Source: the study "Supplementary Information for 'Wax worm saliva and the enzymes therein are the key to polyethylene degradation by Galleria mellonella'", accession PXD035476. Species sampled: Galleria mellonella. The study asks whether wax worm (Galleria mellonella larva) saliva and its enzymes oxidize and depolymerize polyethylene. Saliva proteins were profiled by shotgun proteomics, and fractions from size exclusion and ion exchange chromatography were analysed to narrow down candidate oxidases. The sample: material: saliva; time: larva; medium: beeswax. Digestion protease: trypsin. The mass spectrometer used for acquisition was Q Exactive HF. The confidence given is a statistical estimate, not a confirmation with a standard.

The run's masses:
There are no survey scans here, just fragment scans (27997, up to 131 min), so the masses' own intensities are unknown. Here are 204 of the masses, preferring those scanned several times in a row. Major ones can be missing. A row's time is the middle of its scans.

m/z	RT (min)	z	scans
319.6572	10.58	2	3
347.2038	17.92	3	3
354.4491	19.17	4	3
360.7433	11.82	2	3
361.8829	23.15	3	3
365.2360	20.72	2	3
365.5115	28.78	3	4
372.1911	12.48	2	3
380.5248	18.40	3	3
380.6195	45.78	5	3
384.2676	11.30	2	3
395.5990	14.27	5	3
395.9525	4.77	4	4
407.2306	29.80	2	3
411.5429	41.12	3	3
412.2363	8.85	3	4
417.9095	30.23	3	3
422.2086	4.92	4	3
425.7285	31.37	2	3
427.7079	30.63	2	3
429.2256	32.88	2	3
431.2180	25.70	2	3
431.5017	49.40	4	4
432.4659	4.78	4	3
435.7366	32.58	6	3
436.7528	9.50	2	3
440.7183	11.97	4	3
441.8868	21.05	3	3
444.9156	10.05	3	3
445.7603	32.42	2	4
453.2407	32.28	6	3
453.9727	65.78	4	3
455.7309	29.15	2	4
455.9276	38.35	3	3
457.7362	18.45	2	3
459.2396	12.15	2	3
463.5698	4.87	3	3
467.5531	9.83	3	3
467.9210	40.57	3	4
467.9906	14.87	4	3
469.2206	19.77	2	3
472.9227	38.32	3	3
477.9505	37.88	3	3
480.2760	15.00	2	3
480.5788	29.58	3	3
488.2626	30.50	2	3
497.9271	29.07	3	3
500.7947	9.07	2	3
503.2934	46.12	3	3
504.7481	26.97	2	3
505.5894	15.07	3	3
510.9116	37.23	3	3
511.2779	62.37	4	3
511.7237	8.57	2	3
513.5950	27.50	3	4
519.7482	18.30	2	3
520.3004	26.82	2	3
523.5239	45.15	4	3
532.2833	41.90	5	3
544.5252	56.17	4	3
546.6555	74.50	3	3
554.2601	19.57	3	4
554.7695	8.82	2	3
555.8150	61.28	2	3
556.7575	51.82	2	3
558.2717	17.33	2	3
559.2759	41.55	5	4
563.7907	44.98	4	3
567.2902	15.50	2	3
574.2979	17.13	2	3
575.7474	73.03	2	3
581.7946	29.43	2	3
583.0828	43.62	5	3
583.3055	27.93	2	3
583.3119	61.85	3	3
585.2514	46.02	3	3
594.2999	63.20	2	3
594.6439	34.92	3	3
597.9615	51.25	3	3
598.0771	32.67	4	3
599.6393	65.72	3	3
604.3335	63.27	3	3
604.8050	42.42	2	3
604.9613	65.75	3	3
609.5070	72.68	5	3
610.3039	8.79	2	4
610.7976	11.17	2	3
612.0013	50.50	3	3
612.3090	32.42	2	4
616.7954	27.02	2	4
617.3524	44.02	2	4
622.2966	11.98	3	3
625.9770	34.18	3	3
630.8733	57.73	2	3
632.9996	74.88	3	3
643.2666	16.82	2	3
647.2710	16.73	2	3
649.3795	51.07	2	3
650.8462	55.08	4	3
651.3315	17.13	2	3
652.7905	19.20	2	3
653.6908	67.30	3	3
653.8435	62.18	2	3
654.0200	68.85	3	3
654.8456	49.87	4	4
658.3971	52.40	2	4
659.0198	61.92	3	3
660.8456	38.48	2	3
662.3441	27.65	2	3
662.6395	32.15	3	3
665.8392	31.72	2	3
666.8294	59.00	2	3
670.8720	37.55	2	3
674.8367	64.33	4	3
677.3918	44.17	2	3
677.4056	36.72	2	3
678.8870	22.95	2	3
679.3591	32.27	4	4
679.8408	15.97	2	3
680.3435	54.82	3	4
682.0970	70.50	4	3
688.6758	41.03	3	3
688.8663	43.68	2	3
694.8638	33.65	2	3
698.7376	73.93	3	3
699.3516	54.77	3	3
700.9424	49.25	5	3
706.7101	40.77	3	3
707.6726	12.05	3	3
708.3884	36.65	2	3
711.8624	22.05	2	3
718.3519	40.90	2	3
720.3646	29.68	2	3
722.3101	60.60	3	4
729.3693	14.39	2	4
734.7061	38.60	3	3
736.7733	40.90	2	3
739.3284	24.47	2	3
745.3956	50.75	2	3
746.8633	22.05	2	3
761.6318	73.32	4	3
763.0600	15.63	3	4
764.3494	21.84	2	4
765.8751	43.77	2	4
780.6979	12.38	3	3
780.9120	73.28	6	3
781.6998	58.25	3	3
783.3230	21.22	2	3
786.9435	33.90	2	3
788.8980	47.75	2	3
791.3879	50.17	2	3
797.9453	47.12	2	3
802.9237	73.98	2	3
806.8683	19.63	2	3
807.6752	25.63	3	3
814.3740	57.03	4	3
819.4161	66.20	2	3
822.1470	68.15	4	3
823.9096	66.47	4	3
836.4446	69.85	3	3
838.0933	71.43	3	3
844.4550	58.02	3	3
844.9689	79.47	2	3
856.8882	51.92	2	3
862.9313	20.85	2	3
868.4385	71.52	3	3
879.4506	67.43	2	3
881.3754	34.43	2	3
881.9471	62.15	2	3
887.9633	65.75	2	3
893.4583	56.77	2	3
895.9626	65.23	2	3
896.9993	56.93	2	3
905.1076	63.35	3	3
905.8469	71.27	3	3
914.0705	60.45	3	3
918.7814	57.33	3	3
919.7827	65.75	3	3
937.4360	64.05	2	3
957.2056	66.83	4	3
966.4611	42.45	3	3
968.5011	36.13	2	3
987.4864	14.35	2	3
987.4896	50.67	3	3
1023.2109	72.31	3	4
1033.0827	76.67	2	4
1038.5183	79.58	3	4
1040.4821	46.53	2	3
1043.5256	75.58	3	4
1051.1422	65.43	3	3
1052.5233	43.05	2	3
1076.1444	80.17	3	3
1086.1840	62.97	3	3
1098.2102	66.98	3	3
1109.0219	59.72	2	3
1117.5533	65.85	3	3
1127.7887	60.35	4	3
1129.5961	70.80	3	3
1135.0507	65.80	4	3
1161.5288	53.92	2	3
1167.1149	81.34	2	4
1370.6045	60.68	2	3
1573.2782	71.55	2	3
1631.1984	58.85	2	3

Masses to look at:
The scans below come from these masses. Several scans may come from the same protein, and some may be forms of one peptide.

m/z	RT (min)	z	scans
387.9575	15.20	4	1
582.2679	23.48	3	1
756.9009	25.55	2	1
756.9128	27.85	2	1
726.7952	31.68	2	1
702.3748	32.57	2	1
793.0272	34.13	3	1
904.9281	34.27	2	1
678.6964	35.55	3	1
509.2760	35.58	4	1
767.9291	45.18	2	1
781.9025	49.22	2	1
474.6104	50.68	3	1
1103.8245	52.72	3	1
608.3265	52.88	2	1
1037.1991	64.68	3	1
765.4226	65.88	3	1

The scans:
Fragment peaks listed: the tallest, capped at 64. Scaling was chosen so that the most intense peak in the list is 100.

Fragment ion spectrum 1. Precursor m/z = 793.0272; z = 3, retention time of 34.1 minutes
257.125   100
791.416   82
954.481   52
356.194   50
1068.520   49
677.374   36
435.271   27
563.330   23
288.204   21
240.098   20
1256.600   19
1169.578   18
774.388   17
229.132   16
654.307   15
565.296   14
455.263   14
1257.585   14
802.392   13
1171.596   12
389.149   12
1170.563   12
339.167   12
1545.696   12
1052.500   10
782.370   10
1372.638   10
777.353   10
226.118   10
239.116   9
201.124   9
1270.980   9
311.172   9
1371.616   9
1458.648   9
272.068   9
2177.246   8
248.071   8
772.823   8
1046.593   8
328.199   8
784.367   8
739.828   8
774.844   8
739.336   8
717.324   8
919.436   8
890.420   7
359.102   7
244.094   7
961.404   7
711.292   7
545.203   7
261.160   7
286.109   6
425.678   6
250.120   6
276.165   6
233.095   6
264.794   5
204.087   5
Ion assignments: 288.204 y2 +LR | 435.271 y3 +F | 563.330 y4 +Q | 677.374 y5 +N | 791.416 y6 +N | 954.481 y7 +Y | 1068.520 y8 +N | 1169.578 y9 +T | 1256.600 y10 +S | 1545.696 y13 +SSD | 961.404 y16++ +EC[+57.0215]S | 257.125 b3 +NAA | 356.194 b4 +V | 455.263 b5 +V | 774.388 y6-NH3 | 239.116 b3-H2O | 240.098 b3-NH3 | 339.167 b4-NH3 | 229.132 a3 | 328.199 a4 | 248.071 internal C[+57.0215]S | 261.160 internal FL | 389.149 internal VEC[+57.0215]
Interpretation: NAAVVEC[+57.0215]SSSDSTNYNNQFLR via the M+1 peak, 0.99
Protein: Uncharacterized protein LOC113515934 (LOC113515934, A0A6J1WMJ4)

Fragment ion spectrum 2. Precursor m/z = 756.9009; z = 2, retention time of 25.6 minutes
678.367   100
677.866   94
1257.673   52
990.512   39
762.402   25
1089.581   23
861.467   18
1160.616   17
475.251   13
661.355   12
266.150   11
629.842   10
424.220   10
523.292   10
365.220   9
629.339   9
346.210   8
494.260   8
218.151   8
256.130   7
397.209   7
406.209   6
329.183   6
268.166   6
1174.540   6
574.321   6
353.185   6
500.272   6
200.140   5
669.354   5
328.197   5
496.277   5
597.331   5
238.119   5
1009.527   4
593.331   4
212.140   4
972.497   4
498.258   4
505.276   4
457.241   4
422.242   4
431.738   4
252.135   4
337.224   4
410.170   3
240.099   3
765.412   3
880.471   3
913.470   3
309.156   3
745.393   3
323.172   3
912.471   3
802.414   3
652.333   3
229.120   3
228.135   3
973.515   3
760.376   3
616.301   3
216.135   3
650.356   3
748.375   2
Ion assignments: 218.151 y2 +AK | 346.210 y3 +Q | 475.251 y4 +E | 574.321 y5 +V | 661.355 y6 +S | 762.402 y7 +T | 861.467 y8 +V | 990.512 y9 +E | 1089.581 y10 +V | 1160.616 y11 +A | 1257.673 y12 +P | 629.339 y12++ | 677.866 y13++ +P | 256.130 b3 +TGP | 353.185 b4 +P | 424.220 b5 +A | 523.292 b6 +V | 652.333 b7 +E | 200.140 y2-H2O | 328.197 y3-H2O | 329.183 y3-NH3 | 457.241 y4-H2O | 972.497 y9-H2O | 669.354 y13-NH3++ | 238.119 b3-H2O | 406.209 b5-H2O | 505.276 b6-H2O | 228.135 a3 | 229.120 internal VE | 252.135 internal GPP | 266.150 internal PPA | 268.166 internal PAV | 323.172 internal GPPA | 365.220 internal PPAV | 397.209 internal PAVE | 494.260 internal PPAVE | 496.277 internal PAVEV | 593.331 internal PPAVEV | 629.842 y12++ 13C | 678.367 y13++ 13C
Interpretation: TGPPAVEVTSVEQAK, 0.99
Protein: Protein disulfide-isomerase (LOC113521201, A0A6J1X7G6)

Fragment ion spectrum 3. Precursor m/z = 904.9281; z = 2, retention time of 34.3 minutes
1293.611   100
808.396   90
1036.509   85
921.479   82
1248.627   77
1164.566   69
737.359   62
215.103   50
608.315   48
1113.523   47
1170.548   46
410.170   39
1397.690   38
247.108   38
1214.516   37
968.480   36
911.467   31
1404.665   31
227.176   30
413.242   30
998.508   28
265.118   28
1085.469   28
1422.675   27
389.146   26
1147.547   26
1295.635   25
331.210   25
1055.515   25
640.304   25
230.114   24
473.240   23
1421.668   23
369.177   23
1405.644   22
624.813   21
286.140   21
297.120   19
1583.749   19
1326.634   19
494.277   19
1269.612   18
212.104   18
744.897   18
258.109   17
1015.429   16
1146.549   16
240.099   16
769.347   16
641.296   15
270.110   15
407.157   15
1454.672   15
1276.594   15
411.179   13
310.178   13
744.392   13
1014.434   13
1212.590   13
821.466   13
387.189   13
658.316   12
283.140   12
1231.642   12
Ion assignments: 331.210 y3 +GVR | 494.277 y4 +Y | 608.315 y5 +N | 737.359 y6 +E | 808.396 y7 +A | 921.479 y8 +L | 1036.509 y9 +D | 1164.566 y10 +Q | 1293.611 y11 +E | 1421.668 y12 +Q | 215.103 b2 +VD | 286.140 b3 +A | 387.189 b4 +T | 1146.549 y10-H2O | 1147.547 y10-NH3 | 1276.594 y11-NH3 | 369.177 b4-H2O | 212.104 internal TQ-H2O | 230.114 internal TQ | 240.099 internal QE-H2O | 258.109 internal QE | 389.146 internal ENY-H2O | 407.157 internal ENY | 1422.675 y12 13C
Interpretation: VDATQEQDLAENYGVR via the M+1 peak, 0.99
Protein: Protein disulfide-isomerase (LOC113521201, A0A6J1X7G6)

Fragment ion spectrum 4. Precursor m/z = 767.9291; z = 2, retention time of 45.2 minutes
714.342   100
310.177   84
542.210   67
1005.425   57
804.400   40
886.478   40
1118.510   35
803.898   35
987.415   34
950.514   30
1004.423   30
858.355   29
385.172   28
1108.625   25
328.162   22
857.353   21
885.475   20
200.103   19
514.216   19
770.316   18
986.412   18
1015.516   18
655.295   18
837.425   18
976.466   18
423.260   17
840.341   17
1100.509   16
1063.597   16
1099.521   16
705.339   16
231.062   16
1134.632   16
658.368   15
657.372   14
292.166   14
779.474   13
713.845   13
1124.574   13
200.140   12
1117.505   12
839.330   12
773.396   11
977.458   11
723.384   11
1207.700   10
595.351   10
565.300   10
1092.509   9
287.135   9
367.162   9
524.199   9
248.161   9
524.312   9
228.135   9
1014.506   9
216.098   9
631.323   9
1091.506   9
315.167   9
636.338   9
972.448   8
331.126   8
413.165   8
Ion assignments: 310.177 y2 +YK | 423.260 y3 +L | 524.312 y4 +T | 595.351 y5 +A | 779.474 y7 +AL | 1108.625 y10 +TEV | 1207.700 y11 +V | 200.103 b2 +AQ | 328.162 b3 +Q | 292.166 y2-H2O
Interpretation: AQQVTEVALATLYK, 0.99
Protein: Fructose-bisphosphate aldolase (LOC113518448, A0ABM3MLM6)

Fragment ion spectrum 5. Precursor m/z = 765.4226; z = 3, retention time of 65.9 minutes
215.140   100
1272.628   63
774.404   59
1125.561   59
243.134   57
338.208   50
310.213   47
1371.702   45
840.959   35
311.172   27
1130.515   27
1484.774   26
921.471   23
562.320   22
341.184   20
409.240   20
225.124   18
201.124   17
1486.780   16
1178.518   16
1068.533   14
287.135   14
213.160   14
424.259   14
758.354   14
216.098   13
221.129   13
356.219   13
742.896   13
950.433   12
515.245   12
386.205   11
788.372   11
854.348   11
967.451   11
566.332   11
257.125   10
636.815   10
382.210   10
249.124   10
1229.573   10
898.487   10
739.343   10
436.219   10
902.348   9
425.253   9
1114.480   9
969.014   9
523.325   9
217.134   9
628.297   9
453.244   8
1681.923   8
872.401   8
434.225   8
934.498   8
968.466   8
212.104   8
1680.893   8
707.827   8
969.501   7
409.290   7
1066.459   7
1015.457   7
Ion assignments: 434.225 y4 | 562.320 y5 +K | 774.404 y7 +PD | 921.471 y8 +F | 1068.533 y9 +F | 1125.561 y10 +G | 1272.628 y11 +F | 636.815 y11++ | 1371.702 y12 +V | 1484.774 y13 +I | 742.896 y13++ | 1680.893 y15 +PV | 840.959 y15++ | 969.014 y18++ +AAN | 243.134 b2 +EL | 356.219 b3 +I | 201.124 y2-NH3 | 628.297 y11-NH3++ | 225.124 b2-H2O | 338.208 b3-H2O | 409.240 b4-H2O | 215.140 a2 | 212.104 internal NP | 213.160 internal VI | 257.125 internal AAN | 310.213 internal PVI | 311.172 internal NPV | 341.184 internal PDK | 382.210 internal ANPV | 424.259 internal NPVI
Interpretation: ELIAANPVIVFGFFPDKESAK via the M+2 peak, 0.98
Protein: Protein disulfide-isomerase (LOC113521201, A0A6J1X7G6)

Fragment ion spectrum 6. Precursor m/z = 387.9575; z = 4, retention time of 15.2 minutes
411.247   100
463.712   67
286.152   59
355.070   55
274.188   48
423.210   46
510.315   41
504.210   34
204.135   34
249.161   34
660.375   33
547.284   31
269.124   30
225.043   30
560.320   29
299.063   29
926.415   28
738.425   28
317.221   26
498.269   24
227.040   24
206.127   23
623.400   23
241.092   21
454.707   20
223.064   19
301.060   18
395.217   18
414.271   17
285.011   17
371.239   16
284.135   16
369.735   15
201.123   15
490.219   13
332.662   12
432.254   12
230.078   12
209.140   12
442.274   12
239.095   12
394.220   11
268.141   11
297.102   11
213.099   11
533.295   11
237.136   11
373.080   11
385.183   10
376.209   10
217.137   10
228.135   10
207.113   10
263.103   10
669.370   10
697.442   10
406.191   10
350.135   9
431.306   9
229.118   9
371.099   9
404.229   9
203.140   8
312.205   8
Ion assignments: 274.188 y2 +VR | 411.247 y3 +H | 206.127 y3++ | 510.315 y4 +V | 623.400 y5 +I | 312.205 y5++ | 738.425 y6 +D | 376.209 y10+++ | 286.152 b2 +ER | 423.210 b3 +H | 332.662 b6++ +PGS | 926.415 b8 +FD | 463.712 b8++ | 394.220 y3-NH3 | 268.141 b2-H2O | 269.124 b2-NH3 | 454.707 b8-H2O++ | 395.217 a3 | 201.123 internal DI-CO | 209.140 internal VH-CO | 229.118 internal DI | 237.136 internal VH | 263.103 internal FD | 350.135 internal SFD | 504.210 internal PGSFD
Interpretation: ERHPGSFDIVHVR, 0.99
Protein: 40S ribosomal protein S4 (RpS4, A0A3G1T1F3)

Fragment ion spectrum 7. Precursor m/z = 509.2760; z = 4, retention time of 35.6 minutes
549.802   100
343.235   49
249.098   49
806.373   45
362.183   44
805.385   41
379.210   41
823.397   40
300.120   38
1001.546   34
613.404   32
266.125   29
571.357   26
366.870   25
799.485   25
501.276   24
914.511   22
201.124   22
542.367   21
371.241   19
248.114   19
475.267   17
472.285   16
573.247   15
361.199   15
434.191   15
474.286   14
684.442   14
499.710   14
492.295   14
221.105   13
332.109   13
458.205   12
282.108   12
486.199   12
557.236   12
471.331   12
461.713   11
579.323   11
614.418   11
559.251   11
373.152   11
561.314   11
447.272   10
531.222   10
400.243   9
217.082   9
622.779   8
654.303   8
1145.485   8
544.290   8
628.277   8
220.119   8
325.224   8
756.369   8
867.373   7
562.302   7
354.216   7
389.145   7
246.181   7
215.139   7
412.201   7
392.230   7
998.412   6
Ion assignments: 246.181 y2 +VK | 343.235 y3 +P | 471.331 y4 +K | 542.367 y5 +A | 613.404 y6 +A | 799.485 y7 +W | 400.243 y7++ | 914.511 y8 +D | 1001.546 y9 +S | 501.276 y9++ | 549.802 y10++ +P | 366.870 y10+++ | 266.125 b2 +QH | 379.210 b3 +L | 492.295 b4 +L | 579.323 b5 +S | 823.397 b7 +ED | 412.201 b7++ | 325.224 y3-H2O | 248.114 b2-H2O | 249.098 b2-NH3 | 361.199 b3-H2O | 362.183 b3-NH3 | 474.286 b4-H2O | 475.267 b4-NH3 | 561.314 b5-H2O | 562.302 b5-NH3 | 805.385 b7-H2O | 806.373 b7-NH3 | 201.124 internal LS | 217.082 internal SE | 282.108 internal PSD-H2O | 300.120 internal PSD | 332.109 internal SED | 373.152 internal DWA | 389.145 internal SDW | 486.199 internal PSDW | 557.236 internal PSDWA | 628.277 internal PSDWAA
Interpretation: QHLLSEDLPSDWAAKPVK, 0.99
Protein: Protein disulfide-isomerase (LOC113521201, A0A6J1X7G6)

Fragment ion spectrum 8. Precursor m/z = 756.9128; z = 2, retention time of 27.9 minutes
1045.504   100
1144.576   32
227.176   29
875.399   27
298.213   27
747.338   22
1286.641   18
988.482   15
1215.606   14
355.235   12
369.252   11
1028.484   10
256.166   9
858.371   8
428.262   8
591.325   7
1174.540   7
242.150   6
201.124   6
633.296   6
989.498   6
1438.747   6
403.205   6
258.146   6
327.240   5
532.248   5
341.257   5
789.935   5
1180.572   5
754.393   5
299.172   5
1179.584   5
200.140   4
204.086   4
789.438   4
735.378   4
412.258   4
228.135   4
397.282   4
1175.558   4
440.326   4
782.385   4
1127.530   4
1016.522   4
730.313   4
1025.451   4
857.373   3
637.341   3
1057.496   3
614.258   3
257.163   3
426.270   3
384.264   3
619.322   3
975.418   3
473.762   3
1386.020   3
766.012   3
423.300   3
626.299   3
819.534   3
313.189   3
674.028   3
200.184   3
Ion assignments: 403.205 y3 +NNR | 532.248 y4 +E | 633.296 y5 +T | 747.338 y6 +N | 875.399 y7 +Q | 988.482 y8 +L | 1045.504 y9 +G | 1144.576 y10 +V | 1215.606 y11 +A | 1286.641 y12 +A | 227.176 b2 +LL | 298.213 b3 +A | 369.252 b4 +A | 730.313 y6-NH3 | 858.371 y7-NH3 | 1028.484 y9-NH3 | 341.257 a4 | 228.135 internal AVG | 242.150 internal LQ | 256.166 internal LAA | 299.172 internal GLQ | 355.235 internal LAAV
Interpretation: LLAAVGLQNTENNR, 0.99
Protein: Fructose-bisphosphate aldolase (LOC113518448, A0ABM3MLM6)

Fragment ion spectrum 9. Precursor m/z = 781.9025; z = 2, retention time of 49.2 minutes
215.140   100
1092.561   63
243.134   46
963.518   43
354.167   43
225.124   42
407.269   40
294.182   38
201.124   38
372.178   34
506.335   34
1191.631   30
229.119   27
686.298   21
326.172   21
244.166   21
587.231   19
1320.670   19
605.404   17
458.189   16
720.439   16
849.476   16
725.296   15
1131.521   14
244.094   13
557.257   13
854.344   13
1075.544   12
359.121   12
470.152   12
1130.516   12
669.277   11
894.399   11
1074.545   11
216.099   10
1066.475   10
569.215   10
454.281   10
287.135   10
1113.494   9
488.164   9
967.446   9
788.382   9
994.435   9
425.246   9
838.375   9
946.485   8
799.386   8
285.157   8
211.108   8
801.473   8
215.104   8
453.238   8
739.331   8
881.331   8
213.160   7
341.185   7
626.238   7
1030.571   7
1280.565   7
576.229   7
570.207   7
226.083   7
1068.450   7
Ion assignments: 294.182 y2 +FK | 407.269 y3 +L | 506.335 y4 +V | 605.404 y5 +V | 849.476 y7 +ED | 963.518 y8 +N | 1092.561 y9 +E | 1191.631 y10 +V | 1320.670 y11 +E | 243.134 b2 +EL | 372.178 b3 +E | 946.485 y8-NH3 | 1074.545 y9-H2O | 1075.544 y9-NH3 | 225.124 b2-H2O | 354.167 b3-H2O | 453.238 b4-H2O | 215.140 a2 | 201.124 internal EV-CO | 211.108 internal EV-H2O | 213.160 internal VL | 215.104 internal DV | 216.099 internal EN-CO | 226.083 internal EN-H2O | 229.119 internal EV | 244.094 internal EN | 359.121 internal NED | 458.189 internal NEDV | 488.164 internal ENED
Interpretation: ELEVENEDVVLFK, 0.99
Protein: Protein disulfide-isomerase (LOC113521201, A0A6J1X7G6)

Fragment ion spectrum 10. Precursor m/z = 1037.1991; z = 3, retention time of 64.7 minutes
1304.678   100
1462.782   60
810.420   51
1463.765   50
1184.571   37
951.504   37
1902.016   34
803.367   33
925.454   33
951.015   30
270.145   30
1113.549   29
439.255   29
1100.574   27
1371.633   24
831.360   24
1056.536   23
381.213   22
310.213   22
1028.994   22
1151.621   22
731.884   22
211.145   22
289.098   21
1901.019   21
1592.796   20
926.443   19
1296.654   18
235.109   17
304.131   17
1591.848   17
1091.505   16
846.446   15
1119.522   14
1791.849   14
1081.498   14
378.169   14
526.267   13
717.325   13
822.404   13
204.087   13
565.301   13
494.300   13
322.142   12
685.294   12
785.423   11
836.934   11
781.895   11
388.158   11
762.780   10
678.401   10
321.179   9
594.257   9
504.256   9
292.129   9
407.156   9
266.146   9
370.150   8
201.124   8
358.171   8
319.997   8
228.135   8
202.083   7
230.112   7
Ion assignments: 810.420 y7 | 925.454 y8 +D | 1151.621 y10 +LL | 1462.782 y13 +PDV | 731.884 y13++ | 1901.019 y17 | 951.015 y17++ | 235.109 b2 +YA | 322.142 b3 +S | 836.934 y15-H2O++ | 304.131 b3-H2O | 310.213 internal LVP | 439.255 internal PIVE | 1902.016 y17 13C
Interpretation: YASIC[+57.0215]QSEGLVPIVEPDVLLDGNHDIVR via the M+1 peak, 0.90
Protein: Fructose-bisphosphate aldolase (LOC113518448, A0ABM3MLM6)

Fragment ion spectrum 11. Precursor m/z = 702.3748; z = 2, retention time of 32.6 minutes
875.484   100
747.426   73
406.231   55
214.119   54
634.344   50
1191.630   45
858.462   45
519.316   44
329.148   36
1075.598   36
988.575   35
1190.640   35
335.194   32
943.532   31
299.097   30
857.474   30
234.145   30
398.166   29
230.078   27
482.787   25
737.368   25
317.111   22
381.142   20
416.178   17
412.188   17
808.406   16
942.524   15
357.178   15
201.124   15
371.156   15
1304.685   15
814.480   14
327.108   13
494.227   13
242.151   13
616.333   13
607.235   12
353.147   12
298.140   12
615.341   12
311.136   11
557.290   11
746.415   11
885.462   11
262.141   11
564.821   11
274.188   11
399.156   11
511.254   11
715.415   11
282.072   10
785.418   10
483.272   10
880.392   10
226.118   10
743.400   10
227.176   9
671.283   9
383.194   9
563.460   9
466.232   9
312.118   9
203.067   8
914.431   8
Ion assignments: 234.145 y2 +SK | 335.194 y3 +T | 406.231 y4 +A | 519.316 y5 +I | 634.344 y6 +D | 747.426 y7 +L | 875.484 y8 +Q | 988.575 y9 +I | 1075.598 y10 +S | 1190.640 y11 +D | 1304.685 y12 +N | 214.119 b2 +VN | 329.148 b3 +D | 416.178 b4 +S | 616.333 y6-H2O | 857.474 y8-H2O | 858.462 y8-NH3 | 311.136 b3-H2O | 312.118 b3-NH3 | 398.166 b4-H2O | 399.156 b4-NH3 | 511.254 b5-H2O | 201.124 internal SI | 203.067 internal DS | 230.078 internal ND | 242.151 internal IQ | 299.097 internal NDS-H2O | 317.111 internal NDS | 357.178 internal QLD
Interpretation: VNDSIQLDIATSK, 0.99
Protein: 40S ribosomal protein S4 (RpS4, A0A3G1T1F3)

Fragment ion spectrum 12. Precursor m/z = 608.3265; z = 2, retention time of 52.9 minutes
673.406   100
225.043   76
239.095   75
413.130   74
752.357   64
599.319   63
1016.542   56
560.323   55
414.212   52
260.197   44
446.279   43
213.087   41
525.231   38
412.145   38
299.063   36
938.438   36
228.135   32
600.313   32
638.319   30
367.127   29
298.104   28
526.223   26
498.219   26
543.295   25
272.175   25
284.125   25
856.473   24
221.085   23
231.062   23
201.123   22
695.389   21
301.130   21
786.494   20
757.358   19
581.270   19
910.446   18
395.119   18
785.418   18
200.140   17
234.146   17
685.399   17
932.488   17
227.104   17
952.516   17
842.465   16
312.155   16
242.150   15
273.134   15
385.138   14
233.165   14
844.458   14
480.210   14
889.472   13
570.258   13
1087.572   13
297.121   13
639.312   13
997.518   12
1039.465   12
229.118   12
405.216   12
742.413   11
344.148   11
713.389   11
Ion assignments: 260.197 y2 +LK | 446.279 y3 +W | 560.323 y4 +N | 673.406 y5 +I | 786.494 y6 +I | 1016.542 y8 +DD | 1087.572 y9 +A | 543.295 y4-NH3 | 297.121 b3-H2O | 298.104 b3-NH3 | 412.145 b4-H2O | 413.130 b4-NH3 | 525.231 b5-H2O | 526.223 b5-NH3 | 638.319 b6-H2O | 752.357 b7-H2O | 938.438 b8-H2O | 599.319 precursor-H2O++ | 200.140 internal IN-CO | 201.123 internal DI-CO | 228.135 internal IN | 229.118 internal DI | 231.062 internal DD | 273.134 internal NW-CO | 301.130 internal NW | 344.148 internal DDI
Interpretation: QADDIINWLK, 0.99
Protein: Protein disulfide-isomerase (LOC113521201, A0A6J1X7G6)

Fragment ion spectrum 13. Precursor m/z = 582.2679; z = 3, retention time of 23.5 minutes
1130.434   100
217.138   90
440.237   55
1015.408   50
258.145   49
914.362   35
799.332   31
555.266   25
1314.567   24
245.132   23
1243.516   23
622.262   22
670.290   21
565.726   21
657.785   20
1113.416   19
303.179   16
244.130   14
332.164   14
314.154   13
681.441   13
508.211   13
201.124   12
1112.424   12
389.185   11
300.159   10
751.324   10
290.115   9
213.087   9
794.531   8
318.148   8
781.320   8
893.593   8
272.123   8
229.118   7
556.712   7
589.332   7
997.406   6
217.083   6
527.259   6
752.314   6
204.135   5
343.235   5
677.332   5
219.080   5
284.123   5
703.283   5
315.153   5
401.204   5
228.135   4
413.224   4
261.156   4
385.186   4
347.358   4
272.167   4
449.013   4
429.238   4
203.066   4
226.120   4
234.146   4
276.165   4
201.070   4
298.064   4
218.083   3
Ion assignments: 303.179 y2 +QR | 440.237 y3 +H | 555.266 y4 +D | 670.290 y5 +D | 799.332 y6 +E | 914.362 y7 +D | 1015.408 y8 +T | 508.211 y8++ | 1130.434 y9 +D | 565.726 y9++ | 1243.516 y10 +I | 622.262 y10++ | 1314.567 y11 +A | 657.785 y11++ | 245.132 b2 +IM | 332.164 b3 +S | 781.320 y6-H2O | 997.406 y8-H2O | 1112.424 y9-H2O | 1113.416 y9-NH3 | 556.712 y9-H2O++ | 314.154 b3-H2O | 413.224 b4-H2O | 217.138 a2 | 201.070 internal MS-H2O | 201.124 internal ID-CO | 217.083 internal DT | 219.080 internal MS | 229.118 internal ID | 258.145 internal SVA | 318.148 internal MSV | 389.185 internal MSVA | 401.204 internal AIDT
Interpretation: IMSVAIDTDEDDHQR, 0.99
Protein: Protein disulfide-isomerase (LOC113521201, A0A6J1X7G6)

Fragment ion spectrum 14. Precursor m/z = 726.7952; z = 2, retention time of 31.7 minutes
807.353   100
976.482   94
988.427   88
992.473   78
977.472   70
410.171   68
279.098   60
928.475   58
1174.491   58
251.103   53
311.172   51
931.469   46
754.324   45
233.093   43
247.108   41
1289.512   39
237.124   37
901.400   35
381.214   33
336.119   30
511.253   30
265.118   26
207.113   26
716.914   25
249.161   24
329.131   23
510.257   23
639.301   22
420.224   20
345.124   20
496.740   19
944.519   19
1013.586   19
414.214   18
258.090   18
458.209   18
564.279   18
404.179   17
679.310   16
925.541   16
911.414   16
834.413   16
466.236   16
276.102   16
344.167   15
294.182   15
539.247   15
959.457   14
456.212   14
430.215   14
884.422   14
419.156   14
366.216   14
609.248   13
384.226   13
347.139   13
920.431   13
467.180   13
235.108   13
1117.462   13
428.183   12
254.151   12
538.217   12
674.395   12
Ion assignments: 294.182 y2 +FK | 381.214 y3 +S | 510.257 y4 +E | 639.301 y5 +E | 754.324 y6 +D | 901.400 y7 +F | 988.427 y8 +S | 1117.462 y9 +E | 1174.491 y10 +G | 1289.512 y11 +D | 279.098 b2 +YD | 336.119 b3 +G | 251.103 a2
Interpretation: YDGESFDEESFK, 0.99
Protein: Protein disulfide-isomerase (LOC113521201, A0A6J1X7G6)

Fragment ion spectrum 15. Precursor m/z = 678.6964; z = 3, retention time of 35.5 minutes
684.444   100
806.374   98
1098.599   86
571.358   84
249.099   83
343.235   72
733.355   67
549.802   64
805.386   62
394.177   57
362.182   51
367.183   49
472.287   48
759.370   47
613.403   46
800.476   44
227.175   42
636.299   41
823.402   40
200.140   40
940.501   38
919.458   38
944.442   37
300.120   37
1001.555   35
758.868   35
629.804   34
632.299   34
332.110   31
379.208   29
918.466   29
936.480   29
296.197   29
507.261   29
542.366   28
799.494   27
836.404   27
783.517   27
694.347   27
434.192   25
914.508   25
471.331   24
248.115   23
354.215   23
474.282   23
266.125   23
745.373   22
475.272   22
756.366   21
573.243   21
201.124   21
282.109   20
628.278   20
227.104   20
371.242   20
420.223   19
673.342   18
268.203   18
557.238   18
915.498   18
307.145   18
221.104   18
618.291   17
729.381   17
The same neutral mass as scan 7, in a different charge state and at about the same time. Recurring here: scan 7's y3, y4, y5, y6, y7, y8, y9 and y10++.
Ion assignments: 343.235 y3 +PVK | 471.331 y4 +K | 542.366 y5 +A | 613.403 y6 +A | 799.494 y7 +W | 914.508 y8 +D | 1001.555 y9 +S | 1098.599 y10 +P | 549.802 y10++ | 266.125 b2 +QH | 379.208 b3 +L | 823.402 b7 | 936.480 b8 +L | 618.291 b11++ +PSD | 248.115 b2-H2O | 249.099 b2-NH3 | 362.182 b3-NH3 | 474.282 b4-H2O | 475.272 b4-NH3 | 805.386 b7-H2O | 806.374 b7-NH3 | 918.466 b8-H2O | 919.458 b8-NH3 | 200.140 internal AK | 201.124 internal LS | 227.175 internal LL | 282.109 internal PSD-H2O | 300.120 internal PSD | 332.110 internal SED | 557.238 internal PSDWA | 628.278 internal PSDWAA
Interpretation: QHLLSEDLPSDWAAKPVK, 0.99
Protein: Protein disulfide-isomerase (LOC113521201, A0A6J1X7G6)

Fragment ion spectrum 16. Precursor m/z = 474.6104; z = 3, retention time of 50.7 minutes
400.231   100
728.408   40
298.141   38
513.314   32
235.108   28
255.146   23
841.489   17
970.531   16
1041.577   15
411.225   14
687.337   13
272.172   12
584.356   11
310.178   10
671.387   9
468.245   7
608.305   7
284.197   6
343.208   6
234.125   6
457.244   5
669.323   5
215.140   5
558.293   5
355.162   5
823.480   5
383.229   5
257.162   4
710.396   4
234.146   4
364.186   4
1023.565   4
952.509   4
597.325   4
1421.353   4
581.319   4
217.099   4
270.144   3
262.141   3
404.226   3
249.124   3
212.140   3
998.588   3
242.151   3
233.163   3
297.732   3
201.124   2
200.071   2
Ion assignments: 272.172 y2 +PR | 343.208 y3 +A | 400.231 y4 +G | 513.314 y5 +I | 257.162 y5++ | 584.356 y6 +A | 671.387 y7 +S | 728.408 y8 +G | 841.489 y9 +I | 970.531 y10 +E | 1041.577 y11 +A | 284.197 b3 +GLL | 581.319 b6 +PAE | 255.146 y2-NH3 | 710.396 y8-H2O | 823.480 y9-H2O | 952.509 y10-H2O | 1023.565 y11-H2O | 242.151 internal AIG | 298.141 internal PAE | 411.225 internal LPAE | 468.245 internal PAEIG
Interpretation: GLLPAEIGSAIGAPR, 0.99
Protein: Uncharacterized protein LOC113515934 (LOC113515934, A0A6J1WMJ4)

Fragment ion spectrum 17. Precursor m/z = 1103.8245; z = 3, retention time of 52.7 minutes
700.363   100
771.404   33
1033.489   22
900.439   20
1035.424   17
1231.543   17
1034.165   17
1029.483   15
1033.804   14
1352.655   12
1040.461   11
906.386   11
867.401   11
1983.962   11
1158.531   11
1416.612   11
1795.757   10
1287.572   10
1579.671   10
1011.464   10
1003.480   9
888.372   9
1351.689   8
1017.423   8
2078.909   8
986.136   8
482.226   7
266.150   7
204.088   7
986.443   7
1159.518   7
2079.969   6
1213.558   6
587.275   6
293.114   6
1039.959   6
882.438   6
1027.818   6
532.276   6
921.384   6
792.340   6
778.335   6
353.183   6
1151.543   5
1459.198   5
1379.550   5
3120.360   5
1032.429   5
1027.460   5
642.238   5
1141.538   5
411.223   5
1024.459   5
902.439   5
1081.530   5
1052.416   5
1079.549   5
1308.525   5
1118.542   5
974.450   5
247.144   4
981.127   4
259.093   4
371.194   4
Ion assignments: 532.276 y4 | 700.363 y6 +PA | 771.404 y7 +A | 900.439 y8 +E | 1029.483 y9 +E | 1158.531 y10 +E | 1287.572 y11 +E | 1416.612 y12 +E | 1579.671 y13 +Y | 1795.757 y15 +SE | 2078.909 y18 +PSV | 1039.959 y18++ | 247.144 b2 +FV | 778.335 b7 | 906.386 b9 +GA | 1035.424 b10 +E | 1231.543 b12 +PV | 882.438 y8-H2O | 1011.464 y9-H2O | 888.372 b9-H2O | 1017.423 b10-H2O | 259.093 internal EE | 293.114 internal EY | 371.194 internal PSVS | 1040.461 y18++ 13C
Interpretation: FVETDGEGAEPVPSVSEYEEEEEAPARDEL, 0.99
Protein: Protein disulfide-isomerase (LOC113521201, A0A6J1X7G6)

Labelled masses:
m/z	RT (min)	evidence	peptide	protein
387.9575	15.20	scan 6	ERHPGSFDIVHVR	RpS4
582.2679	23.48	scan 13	IMSVAIDTDEDDHQR	Protein disulfide-isomerase (A0A6J1X7G6)
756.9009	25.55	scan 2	TGPPAVEVTSVEQAK	Protein disulfide-isomerase (A0A6J1X7G6)
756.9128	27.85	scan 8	LLAAVGLQNTENNR	Fructose-bisphosphate aldolase (A0ABM3MLM6)
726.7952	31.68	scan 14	YDGESFDEESFK	Protein disulfide-isomerase (A0A6J1X7G6)
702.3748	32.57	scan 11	VNDSIQLDIATSK	RpS4
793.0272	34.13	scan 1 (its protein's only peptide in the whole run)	NAAVVEC[+57.0215]SSSDSTNYNNQFLR via the M+1 peak	Uncharacterized protein LOC113515934 (A0A6J1WMJ4) (rests on one peptide)
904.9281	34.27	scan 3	VDATQEQDLAENYGVR via the M+1 peak	Protein disulfide-isomerase (A0A6J1X7G6)
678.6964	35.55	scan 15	QHLLSEDLPSDWAAKPVK	Protein disulfide-isomerase (A0A6J1X7G6)
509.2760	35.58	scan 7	QHLLSEDLPSDWAAKPVK	Protein disulfide-isomerase (A0A6J1X7G6)
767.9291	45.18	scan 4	AQQVTEVALATLYK	Fructose-bisphosphate aldolase (A0ABM3MLM6)
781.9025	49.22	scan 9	ELEVENEDVVLFK	Protein disulfide-isomerase (A0A6J1X7G6)
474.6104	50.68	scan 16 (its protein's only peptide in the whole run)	GLLPAEIGSAIGAPR	Uncharacterized protein LOC113515934 (A0A6J1WMJ4) (rests on one peptide)
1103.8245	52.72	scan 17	FVETDGEGAEPVPSVSEYEEEEEAPARDEL	Protein disulfide-isomerase (A0A6J1X7G6)
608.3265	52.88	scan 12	QADDIINWLK	Protein disulfide-isomerase (A0A6J1X7G6)
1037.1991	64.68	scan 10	YASIC[+57.0215]QSEGLVPIVEPDVLLDGNHDIVR via the M+1 peak	Fructose-bisphosphate aldolase (A0ABM3MLM6)
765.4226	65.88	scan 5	ELIAANPVIVFGFFPDKESAK via the M+2 peak	Protein disulfide-isomerase (A0A6J1X7G6)

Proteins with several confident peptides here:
- Scans 1 and 16: 2 peptides of Uncharacterized protein LOC113515934 (LOC113515934, A0A6J1WMJ4). These scans cover residues 43-78 of its 158 residues.
- Scans 2, 3, 5, 7, 9, 12, 13, 14, 15 and 17: 9 peptides of Protein disulfide-isomerase (LOC113521201, A0A6J1X7G6). These scans cover residues 83-98, 119-128, 131-166, 193-205, 214-225, 285-299, 352-369 and 466-495 of its 495 residues.
- Scans 4, 8 and 10: 3 peptides of Fructose-bisphosphate aldolase (LOC113518448, A0ABM3MLM6). These scans cover residues 43-56 and 174-215 of its 364 residues.
- Scans 6 and 11: 2 peptides of 40S ribosomal protein S4 (RpS4, A0A3G1T1F3). These scans cover residues 156-168 and 199-211 of its 263 residues.